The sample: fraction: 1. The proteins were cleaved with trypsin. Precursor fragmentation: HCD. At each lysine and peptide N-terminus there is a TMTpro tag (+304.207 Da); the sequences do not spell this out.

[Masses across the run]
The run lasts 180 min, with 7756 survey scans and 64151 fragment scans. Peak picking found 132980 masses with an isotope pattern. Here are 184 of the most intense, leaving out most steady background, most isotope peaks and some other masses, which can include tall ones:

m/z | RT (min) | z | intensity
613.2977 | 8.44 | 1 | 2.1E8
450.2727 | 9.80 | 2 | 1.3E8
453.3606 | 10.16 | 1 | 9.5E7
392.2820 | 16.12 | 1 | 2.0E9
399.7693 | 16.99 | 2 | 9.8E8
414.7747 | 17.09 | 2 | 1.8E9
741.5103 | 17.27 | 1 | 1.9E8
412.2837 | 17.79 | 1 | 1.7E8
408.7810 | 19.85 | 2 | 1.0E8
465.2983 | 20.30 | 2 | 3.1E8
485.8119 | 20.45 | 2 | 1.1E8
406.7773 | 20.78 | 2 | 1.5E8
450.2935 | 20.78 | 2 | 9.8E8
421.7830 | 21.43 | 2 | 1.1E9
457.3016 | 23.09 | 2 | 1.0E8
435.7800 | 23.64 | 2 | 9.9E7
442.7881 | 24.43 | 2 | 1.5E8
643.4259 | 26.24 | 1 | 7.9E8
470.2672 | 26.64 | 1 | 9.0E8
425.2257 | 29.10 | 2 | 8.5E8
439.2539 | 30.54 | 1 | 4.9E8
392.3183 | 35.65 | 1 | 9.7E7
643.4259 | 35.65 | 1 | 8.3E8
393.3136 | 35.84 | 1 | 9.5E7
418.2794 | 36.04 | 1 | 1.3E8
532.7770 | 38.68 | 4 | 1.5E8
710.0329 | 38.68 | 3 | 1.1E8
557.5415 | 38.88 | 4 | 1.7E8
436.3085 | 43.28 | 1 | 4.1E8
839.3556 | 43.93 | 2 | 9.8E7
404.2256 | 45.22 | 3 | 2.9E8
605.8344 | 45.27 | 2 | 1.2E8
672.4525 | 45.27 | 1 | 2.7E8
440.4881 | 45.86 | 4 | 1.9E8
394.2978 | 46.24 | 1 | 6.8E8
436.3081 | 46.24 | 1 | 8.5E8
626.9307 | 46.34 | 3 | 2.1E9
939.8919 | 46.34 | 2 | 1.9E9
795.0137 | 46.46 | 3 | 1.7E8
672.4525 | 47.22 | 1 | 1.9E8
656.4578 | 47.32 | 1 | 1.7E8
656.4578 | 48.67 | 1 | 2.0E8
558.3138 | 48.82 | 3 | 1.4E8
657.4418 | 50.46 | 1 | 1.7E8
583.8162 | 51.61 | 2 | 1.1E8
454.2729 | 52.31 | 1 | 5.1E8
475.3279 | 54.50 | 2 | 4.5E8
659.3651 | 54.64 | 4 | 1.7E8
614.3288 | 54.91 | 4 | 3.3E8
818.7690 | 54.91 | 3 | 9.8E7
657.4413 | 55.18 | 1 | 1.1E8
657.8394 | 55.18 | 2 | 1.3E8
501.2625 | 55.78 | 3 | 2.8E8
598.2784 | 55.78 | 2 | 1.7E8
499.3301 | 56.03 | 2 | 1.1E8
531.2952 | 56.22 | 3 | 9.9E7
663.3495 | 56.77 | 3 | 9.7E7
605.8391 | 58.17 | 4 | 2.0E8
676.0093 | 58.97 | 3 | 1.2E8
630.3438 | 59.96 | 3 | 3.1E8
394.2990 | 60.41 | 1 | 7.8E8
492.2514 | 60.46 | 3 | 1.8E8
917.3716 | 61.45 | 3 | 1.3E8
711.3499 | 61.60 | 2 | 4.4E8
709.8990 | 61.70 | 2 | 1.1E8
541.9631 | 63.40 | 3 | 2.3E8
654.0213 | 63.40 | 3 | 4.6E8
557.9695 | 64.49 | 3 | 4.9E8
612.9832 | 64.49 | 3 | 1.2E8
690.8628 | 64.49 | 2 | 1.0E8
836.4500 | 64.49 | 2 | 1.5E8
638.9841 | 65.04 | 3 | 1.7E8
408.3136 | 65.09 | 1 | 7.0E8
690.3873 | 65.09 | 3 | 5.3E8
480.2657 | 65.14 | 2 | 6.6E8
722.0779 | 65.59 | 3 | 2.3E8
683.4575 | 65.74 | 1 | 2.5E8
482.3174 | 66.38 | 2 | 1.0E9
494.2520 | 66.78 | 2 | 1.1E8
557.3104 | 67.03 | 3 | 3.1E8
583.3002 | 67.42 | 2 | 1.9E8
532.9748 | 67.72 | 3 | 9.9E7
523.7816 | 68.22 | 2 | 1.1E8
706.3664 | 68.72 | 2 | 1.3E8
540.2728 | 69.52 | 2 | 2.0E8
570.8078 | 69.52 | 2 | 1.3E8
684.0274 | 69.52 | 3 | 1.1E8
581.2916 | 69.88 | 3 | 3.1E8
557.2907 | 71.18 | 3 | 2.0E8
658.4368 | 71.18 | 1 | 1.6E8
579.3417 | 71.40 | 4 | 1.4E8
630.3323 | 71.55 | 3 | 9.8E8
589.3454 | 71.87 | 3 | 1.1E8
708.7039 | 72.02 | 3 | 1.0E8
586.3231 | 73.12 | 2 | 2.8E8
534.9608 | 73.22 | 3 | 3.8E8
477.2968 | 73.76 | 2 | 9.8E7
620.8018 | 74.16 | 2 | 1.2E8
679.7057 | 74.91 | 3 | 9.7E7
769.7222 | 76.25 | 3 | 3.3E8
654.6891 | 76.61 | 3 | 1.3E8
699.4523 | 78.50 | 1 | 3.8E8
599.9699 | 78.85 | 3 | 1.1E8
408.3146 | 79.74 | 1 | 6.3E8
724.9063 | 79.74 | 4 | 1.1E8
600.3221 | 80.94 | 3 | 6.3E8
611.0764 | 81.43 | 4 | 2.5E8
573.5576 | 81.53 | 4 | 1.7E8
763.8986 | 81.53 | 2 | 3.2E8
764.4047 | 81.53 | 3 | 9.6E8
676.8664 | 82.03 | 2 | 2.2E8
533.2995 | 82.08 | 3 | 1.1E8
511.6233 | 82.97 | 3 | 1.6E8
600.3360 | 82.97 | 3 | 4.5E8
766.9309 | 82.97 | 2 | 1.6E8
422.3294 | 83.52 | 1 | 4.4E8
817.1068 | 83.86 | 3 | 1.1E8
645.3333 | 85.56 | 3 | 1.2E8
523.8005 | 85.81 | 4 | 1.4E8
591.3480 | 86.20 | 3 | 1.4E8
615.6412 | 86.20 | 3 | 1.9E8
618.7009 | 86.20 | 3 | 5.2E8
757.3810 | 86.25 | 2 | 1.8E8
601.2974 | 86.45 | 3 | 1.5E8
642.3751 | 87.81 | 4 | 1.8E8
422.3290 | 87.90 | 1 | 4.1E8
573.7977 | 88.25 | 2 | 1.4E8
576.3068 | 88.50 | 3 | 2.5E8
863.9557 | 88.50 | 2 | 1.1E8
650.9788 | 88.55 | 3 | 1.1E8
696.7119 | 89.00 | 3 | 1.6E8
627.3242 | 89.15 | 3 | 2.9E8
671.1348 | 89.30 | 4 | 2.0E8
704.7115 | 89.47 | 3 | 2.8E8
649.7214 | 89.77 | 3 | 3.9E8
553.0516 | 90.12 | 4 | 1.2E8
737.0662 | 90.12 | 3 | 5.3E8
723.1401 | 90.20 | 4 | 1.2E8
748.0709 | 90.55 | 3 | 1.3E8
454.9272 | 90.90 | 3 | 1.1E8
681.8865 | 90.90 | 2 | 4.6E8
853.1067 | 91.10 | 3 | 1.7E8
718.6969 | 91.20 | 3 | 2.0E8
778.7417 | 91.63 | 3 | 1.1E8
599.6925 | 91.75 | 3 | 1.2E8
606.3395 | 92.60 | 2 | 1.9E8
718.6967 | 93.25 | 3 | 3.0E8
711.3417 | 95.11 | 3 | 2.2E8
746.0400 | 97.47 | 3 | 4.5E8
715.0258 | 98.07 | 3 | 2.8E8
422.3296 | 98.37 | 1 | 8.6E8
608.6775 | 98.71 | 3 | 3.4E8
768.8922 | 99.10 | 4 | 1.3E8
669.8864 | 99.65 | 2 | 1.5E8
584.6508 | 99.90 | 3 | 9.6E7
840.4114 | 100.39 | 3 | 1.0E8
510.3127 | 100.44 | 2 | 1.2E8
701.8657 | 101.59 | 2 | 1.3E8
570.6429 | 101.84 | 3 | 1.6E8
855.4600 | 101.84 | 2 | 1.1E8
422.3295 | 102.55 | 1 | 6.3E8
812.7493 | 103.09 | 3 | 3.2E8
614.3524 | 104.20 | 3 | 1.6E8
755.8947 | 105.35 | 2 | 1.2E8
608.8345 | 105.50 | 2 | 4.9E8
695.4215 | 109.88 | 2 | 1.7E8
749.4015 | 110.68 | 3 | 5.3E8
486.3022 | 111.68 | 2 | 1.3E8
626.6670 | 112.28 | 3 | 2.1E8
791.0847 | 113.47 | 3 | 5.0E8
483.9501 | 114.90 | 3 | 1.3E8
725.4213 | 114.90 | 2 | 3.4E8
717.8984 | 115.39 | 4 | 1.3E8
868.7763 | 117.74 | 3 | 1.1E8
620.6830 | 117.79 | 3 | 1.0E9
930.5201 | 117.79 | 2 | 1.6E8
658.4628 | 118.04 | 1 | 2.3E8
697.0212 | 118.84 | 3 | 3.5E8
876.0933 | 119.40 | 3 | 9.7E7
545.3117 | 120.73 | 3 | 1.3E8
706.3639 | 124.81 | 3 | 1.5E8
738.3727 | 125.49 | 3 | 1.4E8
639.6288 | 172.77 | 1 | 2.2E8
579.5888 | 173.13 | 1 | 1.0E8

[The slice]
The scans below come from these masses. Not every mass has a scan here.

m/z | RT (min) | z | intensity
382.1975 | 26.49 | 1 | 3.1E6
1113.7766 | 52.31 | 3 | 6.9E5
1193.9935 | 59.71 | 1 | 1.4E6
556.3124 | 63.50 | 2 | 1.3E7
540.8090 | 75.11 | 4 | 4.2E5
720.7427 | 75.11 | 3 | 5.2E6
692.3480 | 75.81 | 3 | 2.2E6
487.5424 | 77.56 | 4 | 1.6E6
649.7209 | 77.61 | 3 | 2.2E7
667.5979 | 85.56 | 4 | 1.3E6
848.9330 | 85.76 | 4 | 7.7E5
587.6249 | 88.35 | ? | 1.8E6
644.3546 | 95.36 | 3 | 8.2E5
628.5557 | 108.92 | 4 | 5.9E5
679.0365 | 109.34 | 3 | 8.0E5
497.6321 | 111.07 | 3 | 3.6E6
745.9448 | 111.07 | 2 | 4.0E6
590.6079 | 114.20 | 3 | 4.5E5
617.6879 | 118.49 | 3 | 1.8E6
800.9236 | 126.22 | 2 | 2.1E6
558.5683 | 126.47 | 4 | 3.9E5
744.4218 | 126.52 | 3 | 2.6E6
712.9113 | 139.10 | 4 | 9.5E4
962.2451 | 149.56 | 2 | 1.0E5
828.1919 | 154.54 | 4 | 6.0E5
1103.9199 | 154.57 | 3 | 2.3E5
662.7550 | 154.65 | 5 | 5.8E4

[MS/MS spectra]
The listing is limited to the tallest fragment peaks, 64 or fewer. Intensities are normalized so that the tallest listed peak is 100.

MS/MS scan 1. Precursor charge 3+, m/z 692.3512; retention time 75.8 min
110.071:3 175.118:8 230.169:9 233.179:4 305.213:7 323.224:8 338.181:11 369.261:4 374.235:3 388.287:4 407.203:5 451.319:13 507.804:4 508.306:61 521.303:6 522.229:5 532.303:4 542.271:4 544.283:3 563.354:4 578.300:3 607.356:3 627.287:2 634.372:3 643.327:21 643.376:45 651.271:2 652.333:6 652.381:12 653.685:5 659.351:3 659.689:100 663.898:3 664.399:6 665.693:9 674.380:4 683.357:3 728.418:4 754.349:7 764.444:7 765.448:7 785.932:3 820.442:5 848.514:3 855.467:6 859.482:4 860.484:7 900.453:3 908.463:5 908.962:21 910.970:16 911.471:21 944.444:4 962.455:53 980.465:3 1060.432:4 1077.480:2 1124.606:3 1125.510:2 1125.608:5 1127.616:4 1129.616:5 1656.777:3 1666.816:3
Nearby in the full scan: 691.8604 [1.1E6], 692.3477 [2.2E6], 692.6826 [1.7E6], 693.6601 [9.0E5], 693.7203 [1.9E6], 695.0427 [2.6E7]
Matches:
* KYDPTIEDS(ph)YR 0.99
Interpreted peaks:
- y1, 175.118
- tag ion, 305.213
- y2, 338.181
- b1++, 369.261
- y3-H3PO4, 407.203
- b3++, 508.306
- y4-H3PO4, 522.229
- b5++, 607.356
- y5-H3PO4, 651.271
- precursor-H3PO4+++, 659.689
- b6++, 663.898
- b7++, 728.418
- b8++, 785.932
- b9-H3PO4++, 820.442
- y8-H3PO4, 962.455
- y8, 1060.432
- y9-H3PO4, 1077.480

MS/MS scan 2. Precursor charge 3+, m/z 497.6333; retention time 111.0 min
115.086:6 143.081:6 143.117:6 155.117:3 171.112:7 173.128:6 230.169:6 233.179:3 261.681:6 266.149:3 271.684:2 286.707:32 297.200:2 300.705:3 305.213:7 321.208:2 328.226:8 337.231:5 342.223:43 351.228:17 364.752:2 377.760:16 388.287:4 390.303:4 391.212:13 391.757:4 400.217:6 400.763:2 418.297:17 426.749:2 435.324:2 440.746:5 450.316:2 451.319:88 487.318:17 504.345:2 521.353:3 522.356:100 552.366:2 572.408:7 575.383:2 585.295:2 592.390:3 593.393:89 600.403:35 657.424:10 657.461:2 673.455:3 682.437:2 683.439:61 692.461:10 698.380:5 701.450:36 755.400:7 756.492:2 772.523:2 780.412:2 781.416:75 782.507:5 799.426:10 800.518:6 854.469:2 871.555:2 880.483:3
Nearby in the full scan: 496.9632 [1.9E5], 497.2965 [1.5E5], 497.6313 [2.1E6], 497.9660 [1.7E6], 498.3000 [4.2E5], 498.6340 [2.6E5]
Matches:
* IS(ph)LTVAAK 0.99
Interpreted peaks:
- int. AA-CO, 115.086
- int. AA, 143.081
- int. VA-CO, 143.117
- int. VA, 171.112
- y2++, 261.681
- y3++, 297.200
- tag ion, 305.213
- a1, 390.303
- b1, 418.297
- y1, 451.319
- b2-H3PO4, 487.318
- y2-H2O, 504.345
- y2, 522.356
- y3-H2O, 575.383
- b2, 585.295
- y3, 593.393
- b3-H3PO4, 600.403
- y4, 692.461
- b3, 698.380
- b4-H3PO4, 701.450
- b4-H2O, 781.416
- b4, 799.426
- b5-H3PO4, 800.518
- b6-H3PO4, 871.555
- b5-H2O, 880.483

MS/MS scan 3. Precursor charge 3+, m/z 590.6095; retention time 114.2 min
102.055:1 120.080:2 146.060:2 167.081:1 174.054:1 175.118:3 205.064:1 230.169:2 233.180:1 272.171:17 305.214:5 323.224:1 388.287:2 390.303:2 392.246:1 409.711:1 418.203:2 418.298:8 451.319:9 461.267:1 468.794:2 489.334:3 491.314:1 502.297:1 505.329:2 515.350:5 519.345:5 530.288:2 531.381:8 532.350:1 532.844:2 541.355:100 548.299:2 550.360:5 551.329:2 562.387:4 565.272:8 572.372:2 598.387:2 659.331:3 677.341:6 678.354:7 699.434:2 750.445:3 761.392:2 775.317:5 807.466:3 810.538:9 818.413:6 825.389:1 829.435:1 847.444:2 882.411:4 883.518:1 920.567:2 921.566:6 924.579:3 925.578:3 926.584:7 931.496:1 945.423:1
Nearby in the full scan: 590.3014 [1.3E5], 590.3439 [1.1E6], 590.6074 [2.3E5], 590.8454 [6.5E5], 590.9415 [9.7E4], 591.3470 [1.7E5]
Matches:
* SS(ph)SELGM(ox)IFNER 0.65
* SSS(ph)ELGM(ox)IFNER 0.30
Same sequence; the site is what is uncertain.
Interpreted peaks (top candidate):
- immonium E, 102.055
- immonium F, 120.080
- y1, 175.118
- tag ion, 305.214
- b1, 392.246
- y3, 418.203
- b2-H3PO4, 461.267
- b3-H3PO4, 548.299
- y4, 565.272
- b4-H3PO4, 677.341
- y5, 678.354
- y6-CH4SO, 761.392
- b4, 775.317
- y7-CH4SO, 818.413
- y6, 825.389
- b6-H3PO4, 847.444
- y7, 882.411
- y8-CH4SO, 931.496
- b6, 945.423

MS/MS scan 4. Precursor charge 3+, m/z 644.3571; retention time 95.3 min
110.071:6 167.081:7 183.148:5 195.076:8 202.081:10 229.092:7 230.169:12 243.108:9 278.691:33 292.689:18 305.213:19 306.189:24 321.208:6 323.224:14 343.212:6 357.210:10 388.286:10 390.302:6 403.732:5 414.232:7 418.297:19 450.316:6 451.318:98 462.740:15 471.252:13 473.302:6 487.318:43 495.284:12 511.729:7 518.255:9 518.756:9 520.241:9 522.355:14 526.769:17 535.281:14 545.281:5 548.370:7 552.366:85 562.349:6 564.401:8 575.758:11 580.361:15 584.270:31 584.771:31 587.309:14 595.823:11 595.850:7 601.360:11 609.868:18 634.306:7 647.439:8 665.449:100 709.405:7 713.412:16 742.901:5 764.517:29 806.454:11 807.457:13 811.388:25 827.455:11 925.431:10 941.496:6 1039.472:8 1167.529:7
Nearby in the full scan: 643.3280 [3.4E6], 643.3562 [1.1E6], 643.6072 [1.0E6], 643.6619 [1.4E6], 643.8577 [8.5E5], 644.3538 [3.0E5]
Matches:
* LS(ph)PENNQVLTK 0.99
Interpreted peaks:
- int. NN, 229.092
- int. NQ, 243.108
- tag ion, 305.213
- a1, 390.302
- b1, 418.297
- y1, 451.318
- b2-H3PO4, 487.318
- y2, 552.366
- y3-H2O, 647.439
- y3, 665.449
- b4-H3PO4, 713.412
- y4, 764.517
- b4, 811.388
- b5-H3PO4, 827.455
- b5, 925.431
- b6-H3PO4, 941.496
- b6, 1039.472
- b7, 1167.529

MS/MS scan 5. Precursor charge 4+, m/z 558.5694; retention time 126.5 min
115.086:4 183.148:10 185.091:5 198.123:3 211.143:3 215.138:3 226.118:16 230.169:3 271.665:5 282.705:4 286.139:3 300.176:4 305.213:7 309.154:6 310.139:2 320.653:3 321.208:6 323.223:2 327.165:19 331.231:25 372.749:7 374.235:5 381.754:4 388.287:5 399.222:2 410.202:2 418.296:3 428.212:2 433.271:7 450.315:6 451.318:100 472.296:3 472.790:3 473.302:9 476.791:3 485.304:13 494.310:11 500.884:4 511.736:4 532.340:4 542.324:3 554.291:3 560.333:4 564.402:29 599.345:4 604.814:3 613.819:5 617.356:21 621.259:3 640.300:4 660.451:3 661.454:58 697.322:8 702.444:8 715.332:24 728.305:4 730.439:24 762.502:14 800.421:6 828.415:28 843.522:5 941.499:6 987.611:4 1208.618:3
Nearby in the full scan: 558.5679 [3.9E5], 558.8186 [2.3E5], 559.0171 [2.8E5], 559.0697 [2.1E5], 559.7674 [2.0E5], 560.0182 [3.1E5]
Matches:
* S(ph)VSGLLTTTPQTPIK 0.98
Interpreted peaks:
- int. PI-CO, 183.148
- int. PQ-CO, 198.123
- int. PI, 211.143
- int. LT, 215.138
- int. PQ, 226.118
- y2++, 282.705
- tag ion, 305.213
- int. TPQ-H2O, 309.154
- int. TPQ, 327.165
- y3++, 331.231
- y4-H2O++, 372.749
- y4++, 381.754
- int. TTPQ, 428.212
- y1, 451.318
- b2-H3PO4, 473.302
- y6-H2O++, 485.304
- y6++, 494.310
- b3-H3PO4, 560.333
- y2, 564.402
- b4-H3PO4, 617.356
- b3-H2O, 640.300
- y3, 661.454
- b4-H2O, 697.322
- b4, 715.332
- b5-H3PO4, 730.439
- y4, 762.502
- a5, 800.421
- b5, 828.415
- b6-H3PO4, 843.522
- b6, 941.499
- y6, 987.611

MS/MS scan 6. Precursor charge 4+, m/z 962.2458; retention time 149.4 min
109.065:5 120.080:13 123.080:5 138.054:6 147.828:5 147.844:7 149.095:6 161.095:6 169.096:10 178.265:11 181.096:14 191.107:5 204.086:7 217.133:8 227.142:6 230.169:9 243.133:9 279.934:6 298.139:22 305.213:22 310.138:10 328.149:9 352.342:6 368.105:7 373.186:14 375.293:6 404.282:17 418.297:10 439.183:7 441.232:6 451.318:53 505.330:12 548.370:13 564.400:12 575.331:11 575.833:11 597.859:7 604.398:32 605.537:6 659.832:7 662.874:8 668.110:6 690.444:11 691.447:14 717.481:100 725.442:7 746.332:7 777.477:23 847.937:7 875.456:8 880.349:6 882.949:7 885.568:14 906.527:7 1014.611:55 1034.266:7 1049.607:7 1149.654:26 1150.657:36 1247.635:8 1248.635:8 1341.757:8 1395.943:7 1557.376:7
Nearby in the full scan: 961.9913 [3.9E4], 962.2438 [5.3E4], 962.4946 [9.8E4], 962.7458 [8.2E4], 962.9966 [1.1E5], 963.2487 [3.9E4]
Matches:
* VTVLPAEPTEIEASQADIETEAPFQSGS(ph)LK 0.70
* VTVLPAEPTEIEASQADIETEAPFQS(ph)GSLK 0.15
Same sequence; the site is what is uncertain.
Interpreted peaks (top candidate):
- immonium F, 120.080
- int. PA, 169.096
- int. EI, 243.133
- int. PAE, 298.139
- tag ion, 305.213
- int. EPT-H2O, 310.138
- int. EPT, 328.149
- int. PFQ, 373.186
- b1, 404.282
- int. PTEI, 441.232
- y1, 451.318
- b2, 505.330
- y2, 564.400
- y8-H3PO4++, 575.331
- y8-H3PO4++ 13C, 575.833
- b3, 604.398
- y9++, 659.832
- y4-H3PO4, 690.444
- b4, 717.481
- y5-H3PO4, 777.477
- y5, 875.456
- b6, 885.568
- b7, 1014.611
- y8-H3PO4, 1149.654
- y8-H3PO4 13C, 1150.657
- y8, 1247.635
- y8 13C, 1248.635
- b10, 1341.757

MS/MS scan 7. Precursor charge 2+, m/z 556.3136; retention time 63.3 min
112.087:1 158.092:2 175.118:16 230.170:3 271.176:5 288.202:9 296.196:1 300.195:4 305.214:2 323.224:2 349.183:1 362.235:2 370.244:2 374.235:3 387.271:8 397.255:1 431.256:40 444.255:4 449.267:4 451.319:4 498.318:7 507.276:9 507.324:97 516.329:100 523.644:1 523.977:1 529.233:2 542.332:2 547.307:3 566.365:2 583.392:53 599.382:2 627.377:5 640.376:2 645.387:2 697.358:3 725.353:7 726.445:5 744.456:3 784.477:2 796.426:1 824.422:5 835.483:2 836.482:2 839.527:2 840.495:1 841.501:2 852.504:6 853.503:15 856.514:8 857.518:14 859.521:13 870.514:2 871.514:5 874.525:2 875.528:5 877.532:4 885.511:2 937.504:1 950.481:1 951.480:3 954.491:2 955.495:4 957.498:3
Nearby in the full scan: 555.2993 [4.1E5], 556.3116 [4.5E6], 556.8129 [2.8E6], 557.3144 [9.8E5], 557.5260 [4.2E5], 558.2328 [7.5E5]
Matches:
* GS(ph)PVVLR 0.99
Interpreted peaks:
- immonium R-NH3, 112.087
- y1-NH3, 158.092
- y1, 175.118
- y2-NH3, 271.176
- y2, 288.202
- int. PVV, 296.196
- tag ion, 305.214
- b1, 362.235
- y3-NH3, 370.244
- y3, 387.271
- b2-H3PO4, 431.256
- precursor-H3PO4++, 507.324
- b2, 529.233
- precursor-H2O++, 547.307
- y5-NH3, 566.365
- y5, 583.392
- b4-H3PO4, 627.377
- a4, 697.358
- b4, 725.353
- b5-H3PO4, 726.445
- a5, 796.426
- b5, 824.422
- b6-H3PO4, 839.527
- b6, 937.504

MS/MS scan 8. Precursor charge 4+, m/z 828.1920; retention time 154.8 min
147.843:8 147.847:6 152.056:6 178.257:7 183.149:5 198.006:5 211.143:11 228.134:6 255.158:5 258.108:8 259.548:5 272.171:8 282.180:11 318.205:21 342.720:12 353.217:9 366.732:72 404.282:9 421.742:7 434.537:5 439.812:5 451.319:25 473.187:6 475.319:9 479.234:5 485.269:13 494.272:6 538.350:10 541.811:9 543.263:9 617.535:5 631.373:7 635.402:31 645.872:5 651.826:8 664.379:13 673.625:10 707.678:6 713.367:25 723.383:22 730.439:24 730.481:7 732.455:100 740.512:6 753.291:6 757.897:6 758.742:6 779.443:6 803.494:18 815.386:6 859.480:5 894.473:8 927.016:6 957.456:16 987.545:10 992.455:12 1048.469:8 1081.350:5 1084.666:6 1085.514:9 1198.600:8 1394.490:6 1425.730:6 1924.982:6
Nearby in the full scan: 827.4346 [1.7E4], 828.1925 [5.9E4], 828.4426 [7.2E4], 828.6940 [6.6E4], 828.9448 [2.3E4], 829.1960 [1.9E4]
Matches:
* VAS(ph)SVEQLNIIEDEVSQPLAAPPSK 0.50
* VASS(ph)VEQLNIIEDEVSQPLAAPPSK 0.50
Same sequence; the site is what is uncertain.
Interpreted peaks (top candidate):
- int. PL-CO, 183.149
- int. PL, 211.143
- int. LN, 228.134
- int. EQ, 258.108
- int. PLA, 282.180
- y3++, 318.205
- int. PLAA, 353.217
- y4++, 366.732
- b1, 404.282
- y1, 451.319
- int. EDEV, 473.187
- b2, 475.319
- y2, 538.350
- b4-H3PO4, 631.373
- y3, 635.402
- b5-H3PO4, 730.439
- y4, 732.455
- y5, 803.494
- b6-H3PO4, 859.480
- b6, 957.456
- b7-H3PO4, 987.545
- y8, 1084.666
- b7, 1085.514
- b8, 1198.600
- b10, 1425.730

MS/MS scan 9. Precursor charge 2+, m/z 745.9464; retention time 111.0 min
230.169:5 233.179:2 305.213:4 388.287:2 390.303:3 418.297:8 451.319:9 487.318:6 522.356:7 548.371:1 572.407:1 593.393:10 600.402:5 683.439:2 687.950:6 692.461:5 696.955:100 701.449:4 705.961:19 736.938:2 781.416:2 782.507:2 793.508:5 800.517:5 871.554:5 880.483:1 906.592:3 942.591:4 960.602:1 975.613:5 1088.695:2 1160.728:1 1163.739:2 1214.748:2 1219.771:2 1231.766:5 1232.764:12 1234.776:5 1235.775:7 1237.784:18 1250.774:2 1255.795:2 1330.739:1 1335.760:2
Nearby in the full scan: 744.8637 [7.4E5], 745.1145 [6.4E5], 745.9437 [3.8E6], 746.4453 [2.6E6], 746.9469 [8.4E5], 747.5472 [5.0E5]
The same neutral mass as scan 2, at another charge and at about the same time. The peaks in common include that scan's b1, y1, y2, y3 and y4.
Matches:
* IS(ph)LTVAAK 0.99
Interpreted peaks:
- tag ion, 305.213
- a1, 390.303
- b1, 418.297
- y1, 451.319
- b2-H3PO4, 487.318
- y2, 522.356
- y3, 593.393
- b3-H3PO4, 600.402
- y4, 692.461
- precursor-H3PO4++, 696.955
- b4-H3PO4, 701.449
- precursor-H2O++, 736.938
- b4-H2O, 781.416
- y5, 793.508
- b5-H3PO4, 800.517
- b6-H3PO4, 871.554
- b5-H2O, 880.483
- y6, 906.592
- b7-H3PO4, 942.591
- y7-H3PO4, 975.613

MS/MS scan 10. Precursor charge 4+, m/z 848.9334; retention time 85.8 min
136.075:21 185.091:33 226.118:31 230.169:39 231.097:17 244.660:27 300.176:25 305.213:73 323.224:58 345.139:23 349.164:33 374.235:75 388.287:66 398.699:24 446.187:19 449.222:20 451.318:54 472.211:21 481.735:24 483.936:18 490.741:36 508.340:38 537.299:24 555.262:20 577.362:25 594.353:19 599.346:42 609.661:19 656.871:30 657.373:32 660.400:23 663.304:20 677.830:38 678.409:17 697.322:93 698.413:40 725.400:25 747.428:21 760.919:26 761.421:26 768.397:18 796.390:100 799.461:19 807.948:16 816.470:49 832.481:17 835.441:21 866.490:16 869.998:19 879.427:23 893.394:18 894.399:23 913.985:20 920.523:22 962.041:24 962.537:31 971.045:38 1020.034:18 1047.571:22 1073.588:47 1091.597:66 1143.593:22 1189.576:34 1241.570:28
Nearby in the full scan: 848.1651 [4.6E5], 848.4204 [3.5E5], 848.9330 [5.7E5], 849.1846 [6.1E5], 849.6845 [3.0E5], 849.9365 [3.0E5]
Matches:
* S(ph)PQVTTENITTNTKPQTSTS(ph)GK 0.90
* S(ph)PQVTTENITTNTKPQTST(ph)SGK 0.05
Same sequence; the site is what is uncertain.
Interpreted peaks (top candidate):
- tag ion, 305.213
- int. TEN, 345.139
- int. TTEN, 446.187
- y1, 451.318
- b1, 472.211
- y2, 508.340
- y3-H3PO4, 577.362
- b3-H3PO4, 599.346
- y4-H3PO4, 678.409
- b3, 697.322
- b4-H3PO4, 698.413
- a4, 768.397
- b4, 796.390
- b5-H3PO4, 799.461
- y6-H3PO4, 866.490
- y11-H3PO4++, 869.998
- b5-H2O, 879.427
- y12-H3PO4++, 920.523
- y13-H3PO4++, 971.045
- y13++, 1020.034
- y8-H3PO4, 1091.597
- b8-H3PO4, 1143.593
- y8, 1189.576
- b8, 1241.570

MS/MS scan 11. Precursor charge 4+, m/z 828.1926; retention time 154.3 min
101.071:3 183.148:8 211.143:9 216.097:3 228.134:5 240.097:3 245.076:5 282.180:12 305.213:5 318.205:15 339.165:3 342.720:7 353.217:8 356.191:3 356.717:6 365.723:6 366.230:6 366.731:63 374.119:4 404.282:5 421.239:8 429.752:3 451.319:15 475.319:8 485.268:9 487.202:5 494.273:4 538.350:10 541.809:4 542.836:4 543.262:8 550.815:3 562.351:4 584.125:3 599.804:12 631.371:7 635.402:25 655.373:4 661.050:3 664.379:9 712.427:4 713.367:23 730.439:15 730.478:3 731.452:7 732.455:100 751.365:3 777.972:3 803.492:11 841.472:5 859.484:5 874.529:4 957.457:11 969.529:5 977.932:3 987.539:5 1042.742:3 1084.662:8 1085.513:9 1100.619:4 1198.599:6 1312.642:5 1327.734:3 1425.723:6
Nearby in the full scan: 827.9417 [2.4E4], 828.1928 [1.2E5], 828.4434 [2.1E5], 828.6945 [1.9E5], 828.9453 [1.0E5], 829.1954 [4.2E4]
Matches:
* VASS(ph)VEQLNIIEDEVSQPLAAPPSK 0.95
Interpreted peaks:
- immonium Q, 101.071
- int. PL-CO, 183.148
- int. PL, 211.143
- int. SQ, 216.097
- int. LN, 228.134
- int. ED, 245.076
- int. PLA, 282.180
- tag ion, 305.213
- y3++, 318.205
- int. PLAA, 353.217
- int. QLN, 356.191
- y4++, 366.731
- int. EDE, 374.119
- b1, 404.282
- y1, 451.319
- b2, 475.319
- int. IEDE, 487.202
- y2, 538.350
- y8++, 542.836
- b3, 562.351
- b4-H3PO4, 631.371
- y3, 635.402
- b5-H3PO4, 730.439
- y4, 732.455
- y5, 803.492
- b6-H3PO4, 859.484
- y6, 874.529
- b6, 957.457
- b7-H3PO4, 987.539
- y8, 1084.662
- b7, 1085.513
- b8-H3PO4, 1100.619
- b8, 1198.599
- b9, 1312.642
- b10, 1425.723

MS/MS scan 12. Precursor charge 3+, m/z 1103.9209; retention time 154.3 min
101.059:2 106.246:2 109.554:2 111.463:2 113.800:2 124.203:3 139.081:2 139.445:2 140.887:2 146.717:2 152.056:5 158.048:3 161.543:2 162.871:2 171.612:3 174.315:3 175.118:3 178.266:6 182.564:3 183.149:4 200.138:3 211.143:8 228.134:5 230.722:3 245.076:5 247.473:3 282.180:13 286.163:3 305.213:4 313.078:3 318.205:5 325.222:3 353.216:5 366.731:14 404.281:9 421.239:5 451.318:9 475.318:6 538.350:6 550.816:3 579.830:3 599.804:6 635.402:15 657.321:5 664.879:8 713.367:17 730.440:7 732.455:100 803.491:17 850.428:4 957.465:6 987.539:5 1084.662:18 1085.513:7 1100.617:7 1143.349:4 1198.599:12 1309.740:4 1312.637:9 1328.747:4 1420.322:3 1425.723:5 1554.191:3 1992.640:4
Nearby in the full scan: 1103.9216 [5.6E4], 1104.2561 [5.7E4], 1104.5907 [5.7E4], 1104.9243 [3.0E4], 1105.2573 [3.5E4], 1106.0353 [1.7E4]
The same neutral mass as scan 11, in a different charge state and at about the same time. The peaks in common include scan 11's y1, y2, y3, y3++, y4, y4++, y5 and y8.
Matches:
* VASS(ph)VEQLNIIEDEVSQPLAAPPSK 0.55
* VAS(ph)SVEQLNIIEDEVSQPLAAPPSK 0.40
Same sequence; the site is what is uncertain.
Interpreted peaks (top candidate):
- int. PL-CO, 183.149
- int. LN-CO, 200.138
- int. PL, 211.143
- int. LN, 228.134
- int. ED, 245.076
- int. PLA, 282.180
- tag ion, 305.213
- y3++, 318.205
- int. PLAA, 353.216
- y4++, 366.731
- b1, 404.281
- y1, 451.318
- b2, 475.318
- y2, 538.350
- y3, 635.402
- b5-H3PO4, 730.440
- y4, 732.455
- y5, 803.491
- b6, 957.465
- b7-H3PO4, 987.539
- y8, 1084.662
- b7, 1085.513
- b8-H3PO4, 1100.617
- b8, 1198.599
- b9, 1312.637
- b10, 1425.723

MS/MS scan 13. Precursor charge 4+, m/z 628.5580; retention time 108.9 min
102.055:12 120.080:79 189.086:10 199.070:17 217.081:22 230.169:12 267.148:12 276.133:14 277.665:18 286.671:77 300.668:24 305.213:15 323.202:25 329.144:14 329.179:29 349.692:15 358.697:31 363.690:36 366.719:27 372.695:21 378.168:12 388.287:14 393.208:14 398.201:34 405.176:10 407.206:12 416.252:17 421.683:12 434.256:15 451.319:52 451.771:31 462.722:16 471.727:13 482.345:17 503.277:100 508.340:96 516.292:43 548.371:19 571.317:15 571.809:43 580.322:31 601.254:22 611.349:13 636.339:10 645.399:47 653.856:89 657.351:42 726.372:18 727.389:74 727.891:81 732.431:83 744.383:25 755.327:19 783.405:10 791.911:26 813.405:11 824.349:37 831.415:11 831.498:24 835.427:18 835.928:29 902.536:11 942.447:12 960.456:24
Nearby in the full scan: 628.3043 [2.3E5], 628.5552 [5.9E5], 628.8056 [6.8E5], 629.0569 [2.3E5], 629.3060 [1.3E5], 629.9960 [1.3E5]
Matches:
* ES(ph)PGSSEFFQEAVSHGK 0.99
Interpreted peaks:
- immonium E, 102.055
- immonium F, 120.080
- int. SE-CO, 189.086
- int. SE-H2O, 199.070
- int. SE, 217.081
- int. FQ, 276.133
- tag ion, 305.213
- y3++, 323.202
- int. QEA, 329.144
- y4++, 366.719
- int. FQE, 405.176
- y5++, 416.252
- b1, 434.256
- y1, 451.319
- y6++, 451.771
- b2-H3PO4, 503.277
- y2, 508.340
- y7++, 516.292
- y8-H2O++, 571.317
- y8-NH3++, 571.809
- y8++, 580.322
- b2, 601.254
- y3, 645.399
- y9++, 653.856
- b4-H3PO4, 657.351
- y10++, 727.389
- y10++ 13C, 727.891
- y4, 732.431
- b5-H3PO4, 744.383
- b4, 755.327
- y11-NH3++, 783.405
- y11++, 791.911
- b5-H2O, 824.349
- b6-H3PO4, 831.415
- y5, 831.498
- y12++, 835.427
- y12++ 13C, 835.928
- y6, 902.536
- b7-H3PO4, 960.456

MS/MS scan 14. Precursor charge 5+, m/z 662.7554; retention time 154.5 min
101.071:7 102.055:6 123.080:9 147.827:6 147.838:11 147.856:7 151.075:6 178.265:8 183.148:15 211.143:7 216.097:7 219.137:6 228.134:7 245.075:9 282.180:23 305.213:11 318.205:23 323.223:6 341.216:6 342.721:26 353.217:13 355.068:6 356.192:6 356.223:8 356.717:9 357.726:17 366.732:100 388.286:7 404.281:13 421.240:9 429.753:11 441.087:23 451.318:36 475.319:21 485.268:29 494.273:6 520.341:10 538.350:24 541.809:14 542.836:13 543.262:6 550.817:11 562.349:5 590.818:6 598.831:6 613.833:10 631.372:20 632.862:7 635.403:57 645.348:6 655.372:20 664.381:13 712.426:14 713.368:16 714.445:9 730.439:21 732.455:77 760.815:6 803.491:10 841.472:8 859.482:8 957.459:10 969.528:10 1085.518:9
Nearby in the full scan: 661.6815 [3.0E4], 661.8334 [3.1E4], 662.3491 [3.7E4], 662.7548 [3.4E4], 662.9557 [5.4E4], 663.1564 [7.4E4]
The same neutral mass as scan 11, at another charge and at about the same time. Recurring here: that scan's y1, y2, y3, y3++, y4, y4++, y5 and y8++.
Matches:
* VASS(ph)VEQLNIIEDEVSQPLAAPPSK 0.95
Interpreted peaks:
- immonium Q, 101.071
- immonium E, 102.055
- int. PL-CO, 183.148
- int. PL, 211.143
- int. SQ, 216.097
- int. LN, 228.134
- int. ED, 245.075
- int. PLA, 282.180
- tag ion, 305.213
- y3++, 318.205
- int. LNI, 341.216
- int. PLAA, 353.217
- int. QLN, 356.192
- y4-H2O++, 357.726
- y4++, 366.732
- b1, 404.281
- y1, 451.318
- b2, 475.319
- y2-H2O, 520.341
- y2, 538.350
- y8++, 542.836
- b3, 562.349
- b4-H3PO4, 631.372
- y3, 635.403
- y4-H2O, 714.445
- b5-H3PO4, 730.439
- y4, 732.455
- y5, 803.491
- b6-H3PO4, 859.482
- b6, 957.459
- b7, 1085.518

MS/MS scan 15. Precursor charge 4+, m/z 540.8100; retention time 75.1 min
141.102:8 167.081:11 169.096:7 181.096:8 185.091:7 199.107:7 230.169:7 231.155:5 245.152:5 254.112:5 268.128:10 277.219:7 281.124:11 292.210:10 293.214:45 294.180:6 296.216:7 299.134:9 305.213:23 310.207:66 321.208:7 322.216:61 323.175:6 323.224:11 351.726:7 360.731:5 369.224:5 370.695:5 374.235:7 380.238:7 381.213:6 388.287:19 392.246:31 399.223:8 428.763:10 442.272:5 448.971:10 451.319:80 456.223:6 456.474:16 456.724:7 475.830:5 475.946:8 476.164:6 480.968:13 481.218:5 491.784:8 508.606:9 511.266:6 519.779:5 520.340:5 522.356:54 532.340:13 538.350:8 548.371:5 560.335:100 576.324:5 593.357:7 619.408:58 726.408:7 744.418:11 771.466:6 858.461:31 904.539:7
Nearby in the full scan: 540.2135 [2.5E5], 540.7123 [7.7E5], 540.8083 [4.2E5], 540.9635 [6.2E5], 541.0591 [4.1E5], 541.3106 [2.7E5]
Matches:
* SPAPSNPTLSPSTPAK 0.99
Interpreted peaks:
- int. PA-CO, 141.102
- int. PS-H2O, 167.081
- int. PA, 169.096
- int. PT-H2O, 181.096
- int. PS, 185.091
- int. PT, 199.107
- int. PSN-H2O, 281.124
- int. PSN, 299.134
- tag ion, 305.213
- y3++, 310.207
- y4-H2O++, 351.726
- y4++, 360.731
- b1, 392.246
- int. PTLS, 399.223
- y1, 451.319
- y2, 522.356
- a3, 532.340
- b3, 560.335
- y3, 619.408
- b5-H2O, 726.408
- b5, 744.418
- b6, 858.461
- y6, 904.539

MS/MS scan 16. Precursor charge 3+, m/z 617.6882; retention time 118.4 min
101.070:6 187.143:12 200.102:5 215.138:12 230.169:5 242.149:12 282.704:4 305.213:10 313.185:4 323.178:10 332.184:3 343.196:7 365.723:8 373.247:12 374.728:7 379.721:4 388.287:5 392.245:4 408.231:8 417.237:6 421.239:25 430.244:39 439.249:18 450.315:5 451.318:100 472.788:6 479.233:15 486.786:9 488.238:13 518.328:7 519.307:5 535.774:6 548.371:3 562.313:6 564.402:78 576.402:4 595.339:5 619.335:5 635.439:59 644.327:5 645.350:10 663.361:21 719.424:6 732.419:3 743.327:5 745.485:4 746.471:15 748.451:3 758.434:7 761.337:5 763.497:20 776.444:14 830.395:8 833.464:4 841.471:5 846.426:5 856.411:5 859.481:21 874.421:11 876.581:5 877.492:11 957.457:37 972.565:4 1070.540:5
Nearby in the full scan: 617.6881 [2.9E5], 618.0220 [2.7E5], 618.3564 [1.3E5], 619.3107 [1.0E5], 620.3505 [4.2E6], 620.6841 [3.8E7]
Matches:
* ST(ph)STITLQALK 0.60
* STS(ph)TITLQALK 0.35
Same sequence; the site is what is uncertain.
Interpreted peaks (top candidate):
- immonium Q, 101.070
- int. TI-CO, 187.143
- int. QA, 200.102
- int. TI, 215.138
- int. LQ, 242.149
- y2++, 282.704
- tag ion, 305.213
- int. LQA, 313.185
- int. TLQ, 343.196
- b1, 392.245
- y1, 451.318
- b3-H3PO4, 562.313
- y2, 564.402
- y3, 635.439
- b4-H3PO4, 663.361
- b4-H2O, 743.327
- y4-H2O, 745.485
- y4-NH3, 746.471
- b4, 761.337
- y4, 763.497
- b5-H3PO4, 776.444
- a5, 846.426
- b5-H2O, 856.411
- b5, 874.421
- y5, 876.581
- b6-H3PO4, 877.492
- b6-H2O, 957.457
- b7-H2O, 1070.540

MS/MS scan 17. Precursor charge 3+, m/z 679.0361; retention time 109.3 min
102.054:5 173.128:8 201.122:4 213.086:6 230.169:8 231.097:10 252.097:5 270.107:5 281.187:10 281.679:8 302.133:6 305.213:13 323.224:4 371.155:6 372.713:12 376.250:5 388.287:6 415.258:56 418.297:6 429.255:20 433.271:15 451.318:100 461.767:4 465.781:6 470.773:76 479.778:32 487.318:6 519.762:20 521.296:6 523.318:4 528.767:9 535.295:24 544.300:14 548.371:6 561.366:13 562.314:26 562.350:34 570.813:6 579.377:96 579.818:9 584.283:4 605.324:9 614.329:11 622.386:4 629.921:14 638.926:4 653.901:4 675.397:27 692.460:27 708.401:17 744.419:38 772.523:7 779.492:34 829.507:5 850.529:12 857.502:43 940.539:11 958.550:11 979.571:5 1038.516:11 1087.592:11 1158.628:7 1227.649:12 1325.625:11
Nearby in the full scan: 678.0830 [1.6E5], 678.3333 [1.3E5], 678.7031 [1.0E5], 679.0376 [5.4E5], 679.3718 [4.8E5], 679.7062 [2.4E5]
Matches:
* QELS(ph)LTEASLQK 0.99
Interpreted peaks:
- immonium E, 102.054
- int. SL-CO, 173.128
- int. SL, 201.122
- int. TE-H2O, 213.086
- int. TE, 231.097
- y2-NH3++, 281.679
- int. TEA, 302.133
- tag ion, 305.213
- b1, 433.271
- y1, 451.318
- b2-H2O, 544.300
- y2-H2O, 561.366
- b2, 562.314
- y2-NH3, 562.350
- y2, 579.377
- b3, 675.397
- y3, 692.460
- b4-H3PO4, 744.419
- y4, 779.492
- y5, 850.529
- b5-H3PO4, 857.502
- b6-H3PO4, 958.550
- y6, 979.571
- b6-H2O, 1038.516
- b7-H3PO4, 1087.592
- b8-H3PO4, 1158.628
- b9-H2O, 1325.625

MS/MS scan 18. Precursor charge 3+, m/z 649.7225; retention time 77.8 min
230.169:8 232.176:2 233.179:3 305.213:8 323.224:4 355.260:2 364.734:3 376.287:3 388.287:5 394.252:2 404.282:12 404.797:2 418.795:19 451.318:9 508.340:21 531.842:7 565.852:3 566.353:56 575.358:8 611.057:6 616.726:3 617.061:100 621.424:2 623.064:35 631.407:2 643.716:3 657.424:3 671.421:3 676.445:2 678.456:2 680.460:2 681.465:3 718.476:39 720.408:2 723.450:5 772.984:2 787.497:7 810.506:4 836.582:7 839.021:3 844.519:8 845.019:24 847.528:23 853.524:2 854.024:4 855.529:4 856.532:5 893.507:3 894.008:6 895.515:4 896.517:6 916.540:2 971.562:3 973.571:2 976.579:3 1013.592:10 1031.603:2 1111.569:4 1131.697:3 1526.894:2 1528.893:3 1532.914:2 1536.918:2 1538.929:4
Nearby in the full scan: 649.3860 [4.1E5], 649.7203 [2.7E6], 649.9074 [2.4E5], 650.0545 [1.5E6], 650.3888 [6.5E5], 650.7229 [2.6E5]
Matches:
* VKPES(ph)PIGK 0.99
Interpreted peaks:
- tag ion, 305.213
- a1, 376.287
- y5-H3PO4++, 394.252
- b1, 404.282
- b2++, 418.795
- y1, 451.318
- y2, 508.340
- b4++, 531.842
- b5-H3PO4++, 566.353
- precursor-H3PO4+++, 617.061
- y3, 621.424
- precursor-H2O+++, 643.716
- b7-H3PO4++, 671.421
- y4, 718.476
- b7++, 720.408
- y8-H3PO4++, 723.450
- y5-H3PO4, 787.497
- b2, 836.582
- y6-H3PO4, 916.540
- y7-H3PO4, 1013.592
- y7, 1111.569
- b5-H3PO4, 1131.697

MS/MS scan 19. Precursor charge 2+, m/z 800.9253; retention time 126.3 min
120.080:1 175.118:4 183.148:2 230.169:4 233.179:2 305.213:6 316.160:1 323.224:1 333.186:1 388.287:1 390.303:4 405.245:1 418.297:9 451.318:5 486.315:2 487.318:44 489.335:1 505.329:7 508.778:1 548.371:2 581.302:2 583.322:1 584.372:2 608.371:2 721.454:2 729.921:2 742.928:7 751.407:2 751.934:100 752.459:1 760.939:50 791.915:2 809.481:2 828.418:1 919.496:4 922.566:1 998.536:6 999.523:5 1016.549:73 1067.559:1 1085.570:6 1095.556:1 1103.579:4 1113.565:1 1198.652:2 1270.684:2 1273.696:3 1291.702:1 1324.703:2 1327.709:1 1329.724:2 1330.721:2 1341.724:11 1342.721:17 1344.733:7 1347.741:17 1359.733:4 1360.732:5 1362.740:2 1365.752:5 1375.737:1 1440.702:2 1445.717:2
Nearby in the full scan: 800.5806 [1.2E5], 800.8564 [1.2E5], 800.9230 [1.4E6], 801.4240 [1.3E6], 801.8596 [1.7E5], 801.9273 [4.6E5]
Matches:
* LS(ph)PPAGLFTSAR 0.99
Interpreted peaks:
- immonium F, 120.080
- y1, 175.118
- tag ion, 305.213
- y3-NH3, 316.160
- y3, 333.186
- a1, 390.303
- b1, 418.297
- b2-H3PO4, 487.318
- y10++, 508.778
- y5, 581.302
- int. PPAGLF, 583.322
- b3-H3PO4, 584.372
- y7, 751.407
- precursor-H3PO4++, 751.934
- b5-H3PO4, 752.459
- precursor-H2O++, 791.915
- b6-H3PO4, 809.481
- y9, 919.496
- b7-H3PO4, 922.566
- y10-H2O, 998.536
- y10-NH3, 999.523
- y10, 1016.549
- y11-H3PO4, 1085.570

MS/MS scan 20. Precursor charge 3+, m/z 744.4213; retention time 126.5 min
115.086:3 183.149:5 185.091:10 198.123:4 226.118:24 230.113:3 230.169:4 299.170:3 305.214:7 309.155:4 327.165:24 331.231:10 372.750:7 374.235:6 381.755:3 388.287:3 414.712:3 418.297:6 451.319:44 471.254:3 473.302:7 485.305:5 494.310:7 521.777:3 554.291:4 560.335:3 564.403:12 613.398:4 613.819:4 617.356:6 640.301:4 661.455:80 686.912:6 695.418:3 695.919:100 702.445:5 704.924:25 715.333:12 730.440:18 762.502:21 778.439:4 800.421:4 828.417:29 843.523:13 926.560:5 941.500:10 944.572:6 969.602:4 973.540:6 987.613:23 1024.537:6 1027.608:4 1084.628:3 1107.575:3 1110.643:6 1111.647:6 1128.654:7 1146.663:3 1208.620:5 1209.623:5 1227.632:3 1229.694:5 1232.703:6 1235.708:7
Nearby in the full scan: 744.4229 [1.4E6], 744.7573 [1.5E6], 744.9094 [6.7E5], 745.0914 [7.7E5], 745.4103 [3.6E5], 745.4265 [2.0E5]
The same neutral mass as scan 5, in a different charge state and at about the same time. Shared peaks include scan 5's y1, y2, y3, y3++, y4, y4++, y6 and y6++.
Matches:
* S(ph)VSGLLTTTPQTPIK 0.95
Interpreted peaks:
- int. PQ-CO, 198.123
- int. PQ, 226.118
- int. QT, 230.113
- tag ion, 305.214
- int. TPQ-H2O, 309.155
- int. TPQ, 327.165
- y3++, 331.231
- y4-H2O++, 372.750
- y4++, 381.755
- y1, 451.319
- b2-H3PO4, 473.302
- y6-H2O++, 485.305
- y6++, 494.310
- b3-H3PO4, 560.335
- y2, 564.403
- b4-H3PO4, 617.356
- b3-H2O, 640.301
- y3, 661.455
- b4, 715.333
- b5-H3PO4, 730.440
- y4, 762.502
- a5, 800.421
- b5, 828.417
- b6-H3PO4, 843.523
- b6, 941.500
- b7-H3PO4, 944.572
- y6-H2O, 969.602
- y6, 987.613
- b7-H2O, 1024.537
- b9-H3PO4, 1146.663

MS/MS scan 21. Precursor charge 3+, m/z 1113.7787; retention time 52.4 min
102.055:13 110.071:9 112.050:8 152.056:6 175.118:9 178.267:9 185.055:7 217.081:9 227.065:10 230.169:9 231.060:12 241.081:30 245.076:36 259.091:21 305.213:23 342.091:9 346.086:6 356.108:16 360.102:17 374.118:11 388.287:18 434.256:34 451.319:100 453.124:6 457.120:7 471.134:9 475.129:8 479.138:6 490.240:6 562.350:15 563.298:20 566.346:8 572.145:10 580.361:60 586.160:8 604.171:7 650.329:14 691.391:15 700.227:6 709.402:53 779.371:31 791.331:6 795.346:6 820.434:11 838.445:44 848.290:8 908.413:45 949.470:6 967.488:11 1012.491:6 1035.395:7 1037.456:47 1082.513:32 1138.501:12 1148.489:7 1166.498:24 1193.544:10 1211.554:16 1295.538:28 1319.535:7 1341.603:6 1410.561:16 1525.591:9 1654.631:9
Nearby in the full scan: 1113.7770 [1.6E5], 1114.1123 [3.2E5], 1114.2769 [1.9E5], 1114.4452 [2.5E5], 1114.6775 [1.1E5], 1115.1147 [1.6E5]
Matches:
* EESEEEEEDDEDDDEEDEEEEK 0.99
Interpreted peaks:
- immonium E, 102.055
- int. ES, 217.081
- int. ED-H2O, 227.065
- int. DD, 231.060
- int. EE-H2O, 241.081
- int. ED, 245.076
- int. EE, 259.091
- tag ion, 305.213
- int. EDD-H2O, 342.091
- int. DDD, 346.086
- int. EED-H2O, 356.108
- int. EDD, 360.102
- int. EED, 374.118
- b1, 434.256
- y1, 451.319
- int. DDED, 475.129
- y2-H2O, 562.350
- b2, 563.298
- y2, 580.361
- b3, 650.329
- y3-H2O, 691.391
- y3, 709.402
- b4, 779.371
- y4-H2O, 820.434
- y4, 838.445
- b5, 908.413
- y5-H2O, 949.470
- y5, 967.488
- b6, 1037.456
- y6, 1082.513
- a7, 1138.501
- b7-H2O, 1148.489
- b7, 1166.498
- y7-H2O, 1193.544
- y7, 1211.554
- b8, 1295.538
- b9, 1410.561
- b10, 1525.591
- b11, 1654.631

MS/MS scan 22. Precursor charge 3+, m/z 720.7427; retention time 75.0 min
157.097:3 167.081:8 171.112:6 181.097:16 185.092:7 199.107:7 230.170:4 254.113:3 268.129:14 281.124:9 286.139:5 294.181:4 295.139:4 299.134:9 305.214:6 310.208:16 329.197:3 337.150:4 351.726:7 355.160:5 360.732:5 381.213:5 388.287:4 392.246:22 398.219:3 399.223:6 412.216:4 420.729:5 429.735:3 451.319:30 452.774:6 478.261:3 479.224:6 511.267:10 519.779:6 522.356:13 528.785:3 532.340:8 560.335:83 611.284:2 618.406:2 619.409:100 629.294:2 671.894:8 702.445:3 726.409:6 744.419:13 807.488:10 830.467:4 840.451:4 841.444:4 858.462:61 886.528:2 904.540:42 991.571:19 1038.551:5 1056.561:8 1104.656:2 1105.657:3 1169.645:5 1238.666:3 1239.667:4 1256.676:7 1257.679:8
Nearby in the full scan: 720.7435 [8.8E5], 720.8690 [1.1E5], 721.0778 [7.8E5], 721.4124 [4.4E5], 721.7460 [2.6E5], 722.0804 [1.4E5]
Same neutral mass as scan 15, in a different charge state and at about the same time. Shared peaks include scan 15's b5, b6, y1, y2, y3, y3++, y4++ and y6.
Matches:
* SPAPSNPTLSPSTPAK 0.99
Interpreted peaks:
- int. PS-CO, 157.097
- int. PS-H2O, 167.081
- int. PT-CO, 171.112
- int. PT-H2O, 181.097
- int. PS, 185.092
- int. PT, 199.107
- int. PST-H2O, 268.129
- int. PSN-H2O, 281.124
- int. PST, 286.139
- int. PSN, 299.134
- tag ion, 305.214
- y3++, 310.208
- y4-H2O++, 351.726
- y4++, 360.732
- b1, 392.246
- int. PTLS, 399.223
- y1, 451.319
- y6++, 452.774
- y2, 522.356
- a3, 532.340
- b3, 560.335
- y3, 619.409
- y4-H2O, 702.445
- b5-H2O, 726.409
- b5, 744.419
- y5, 807.488
- a6, 830.467
- b6-H2O, 840.451
- b6, 858.462
- y6-H2O, 886.528
- y6, 904.540
- y7, 991.571
- b8-H2O, 1038.551
- b8, 1056.561
- y8, 1104.656
- y8 13C, 1105.657
- b9, 1169.645
- b10-H2O, 1238.666
- b10-H2O 13C, 1239.667
- b10, 1256.676
- b10 13C, 1257.679

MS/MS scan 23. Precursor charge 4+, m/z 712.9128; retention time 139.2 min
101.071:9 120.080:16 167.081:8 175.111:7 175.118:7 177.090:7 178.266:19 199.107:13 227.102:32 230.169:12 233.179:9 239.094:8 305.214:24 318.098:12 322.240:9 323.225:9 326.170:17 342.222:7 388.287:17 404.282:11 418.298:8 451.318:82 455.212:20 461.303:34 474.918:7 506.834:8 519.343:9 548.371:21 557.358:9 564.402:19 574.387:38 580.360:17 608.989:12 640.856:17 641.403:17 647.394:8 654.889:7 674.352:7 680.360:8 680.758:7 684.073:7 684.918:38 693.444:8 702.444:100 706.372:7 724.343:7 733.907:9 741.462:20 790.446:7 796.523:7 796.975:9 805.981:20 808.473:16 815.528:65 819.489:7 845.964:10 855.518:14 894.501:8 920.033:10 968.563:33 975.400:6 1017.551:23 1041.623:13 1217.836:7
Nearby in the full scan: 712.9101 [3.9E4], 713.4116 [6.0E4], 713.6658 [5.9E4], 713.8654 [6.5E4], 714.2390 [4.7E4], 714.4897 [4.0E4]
Matches:
* VGIQLPEVELSVS(ph)TKKE 0.90
* VGIQLPEVELSVST(ph)KKE 0.05
Same sequence; the site is what is uncertain.
Interpreted peaks (top candidate):
- immonium Q, 101.071
- int. PE-CO, 199.107
- int. PE, 227.102
- tag ion, 305.214
- int. PEV, 326.170
- b1, 404.282
- int. PEVE, 455.212
- b2, 461.303
- y3++, 506.834
- y4++, 557.358
- b3, 574.387
- y2, 580.360
- y5++, 640.856
- y6-H3PO4++, 641.403
- y7-H3PO4++, 684.918
- b4, 702.444
- y7++, 733.907
- y8-H3PO4++, 741.462
- y8++, 790.446
- y9-H3PO4++, 805.981
- b5, 815.528
- y9-H2O++, 845.964
- y10-H3PO4++, 855.518
- y11-H3PO4++, 920.033
- y12-H3PO4++, 968.563
- y12++, 1017.551
- b7, 1041.623

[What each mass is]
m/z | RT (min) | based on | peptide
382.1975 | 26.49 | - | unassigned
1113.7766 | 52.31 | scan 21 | EESEEEEEDDEDDDEEDEEEEK
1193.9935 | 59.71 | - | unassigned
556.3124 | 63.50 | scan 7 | GS(ph)PVVLR
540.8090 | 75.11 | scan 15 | SPAPSNPTLSPSTPAK
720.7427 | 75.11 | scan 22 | SPAPSNPTLSPSTPAK
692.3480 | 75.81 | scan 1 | KYDPTIEDS(ph)YR
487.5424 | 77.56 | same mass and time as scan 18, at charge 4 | VKPES(ph)PIGK
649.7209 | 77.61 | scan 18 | VKPES(ph)PIGK
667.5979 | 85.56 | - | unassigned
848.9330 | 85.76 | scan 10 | S(ph)PQVTTENITTNTKPQTSTS(ph)GK (site uncertain)
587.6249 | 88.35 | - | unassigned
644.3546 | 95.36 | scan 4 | LS(ph)PENNQVLTK
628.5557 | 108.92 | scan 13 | ES(ph)PGSSEFFQEAVSHGK
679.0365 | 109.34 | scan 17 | QELS(ph)LTEASLQK
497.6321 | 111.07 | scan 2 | IS(ph)LTVAAK
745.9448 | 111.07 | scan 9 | IS(ph)LTVAAK
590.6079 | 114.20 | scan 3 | SS(ph)SELGM(ox)IFNER (site uncertain)
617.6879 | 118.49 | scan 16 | ST(ph)STITLQALK (site uncertain)
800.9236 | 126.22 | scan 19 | LS(ph)PPAGLFTSAR
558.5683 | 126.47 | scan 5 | S(ph)VSGLLTTTPQTPIK
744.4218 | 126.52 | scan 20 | S(ph)VSGLLTTTPQTPIK
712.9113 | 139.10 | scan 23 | VGIQLPEVELSVS(ph)TKKE (site uncertain)
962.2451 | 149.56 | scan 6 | VTVLPAEPTEIEASQADIETEAPFQSGS(ph)LK (site uncertain)
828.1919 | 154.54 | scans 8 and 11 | VASS(ph)VEQLNIIEDEVSQPLAAPPSK
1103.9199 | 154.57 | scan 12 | VASS(ph)VEQLNIIEDEVSQPLAAPPSK (site uncertain)
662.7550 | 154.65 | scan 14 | VASS(ph)VEQLNIIEDEVSQPLAAPPSK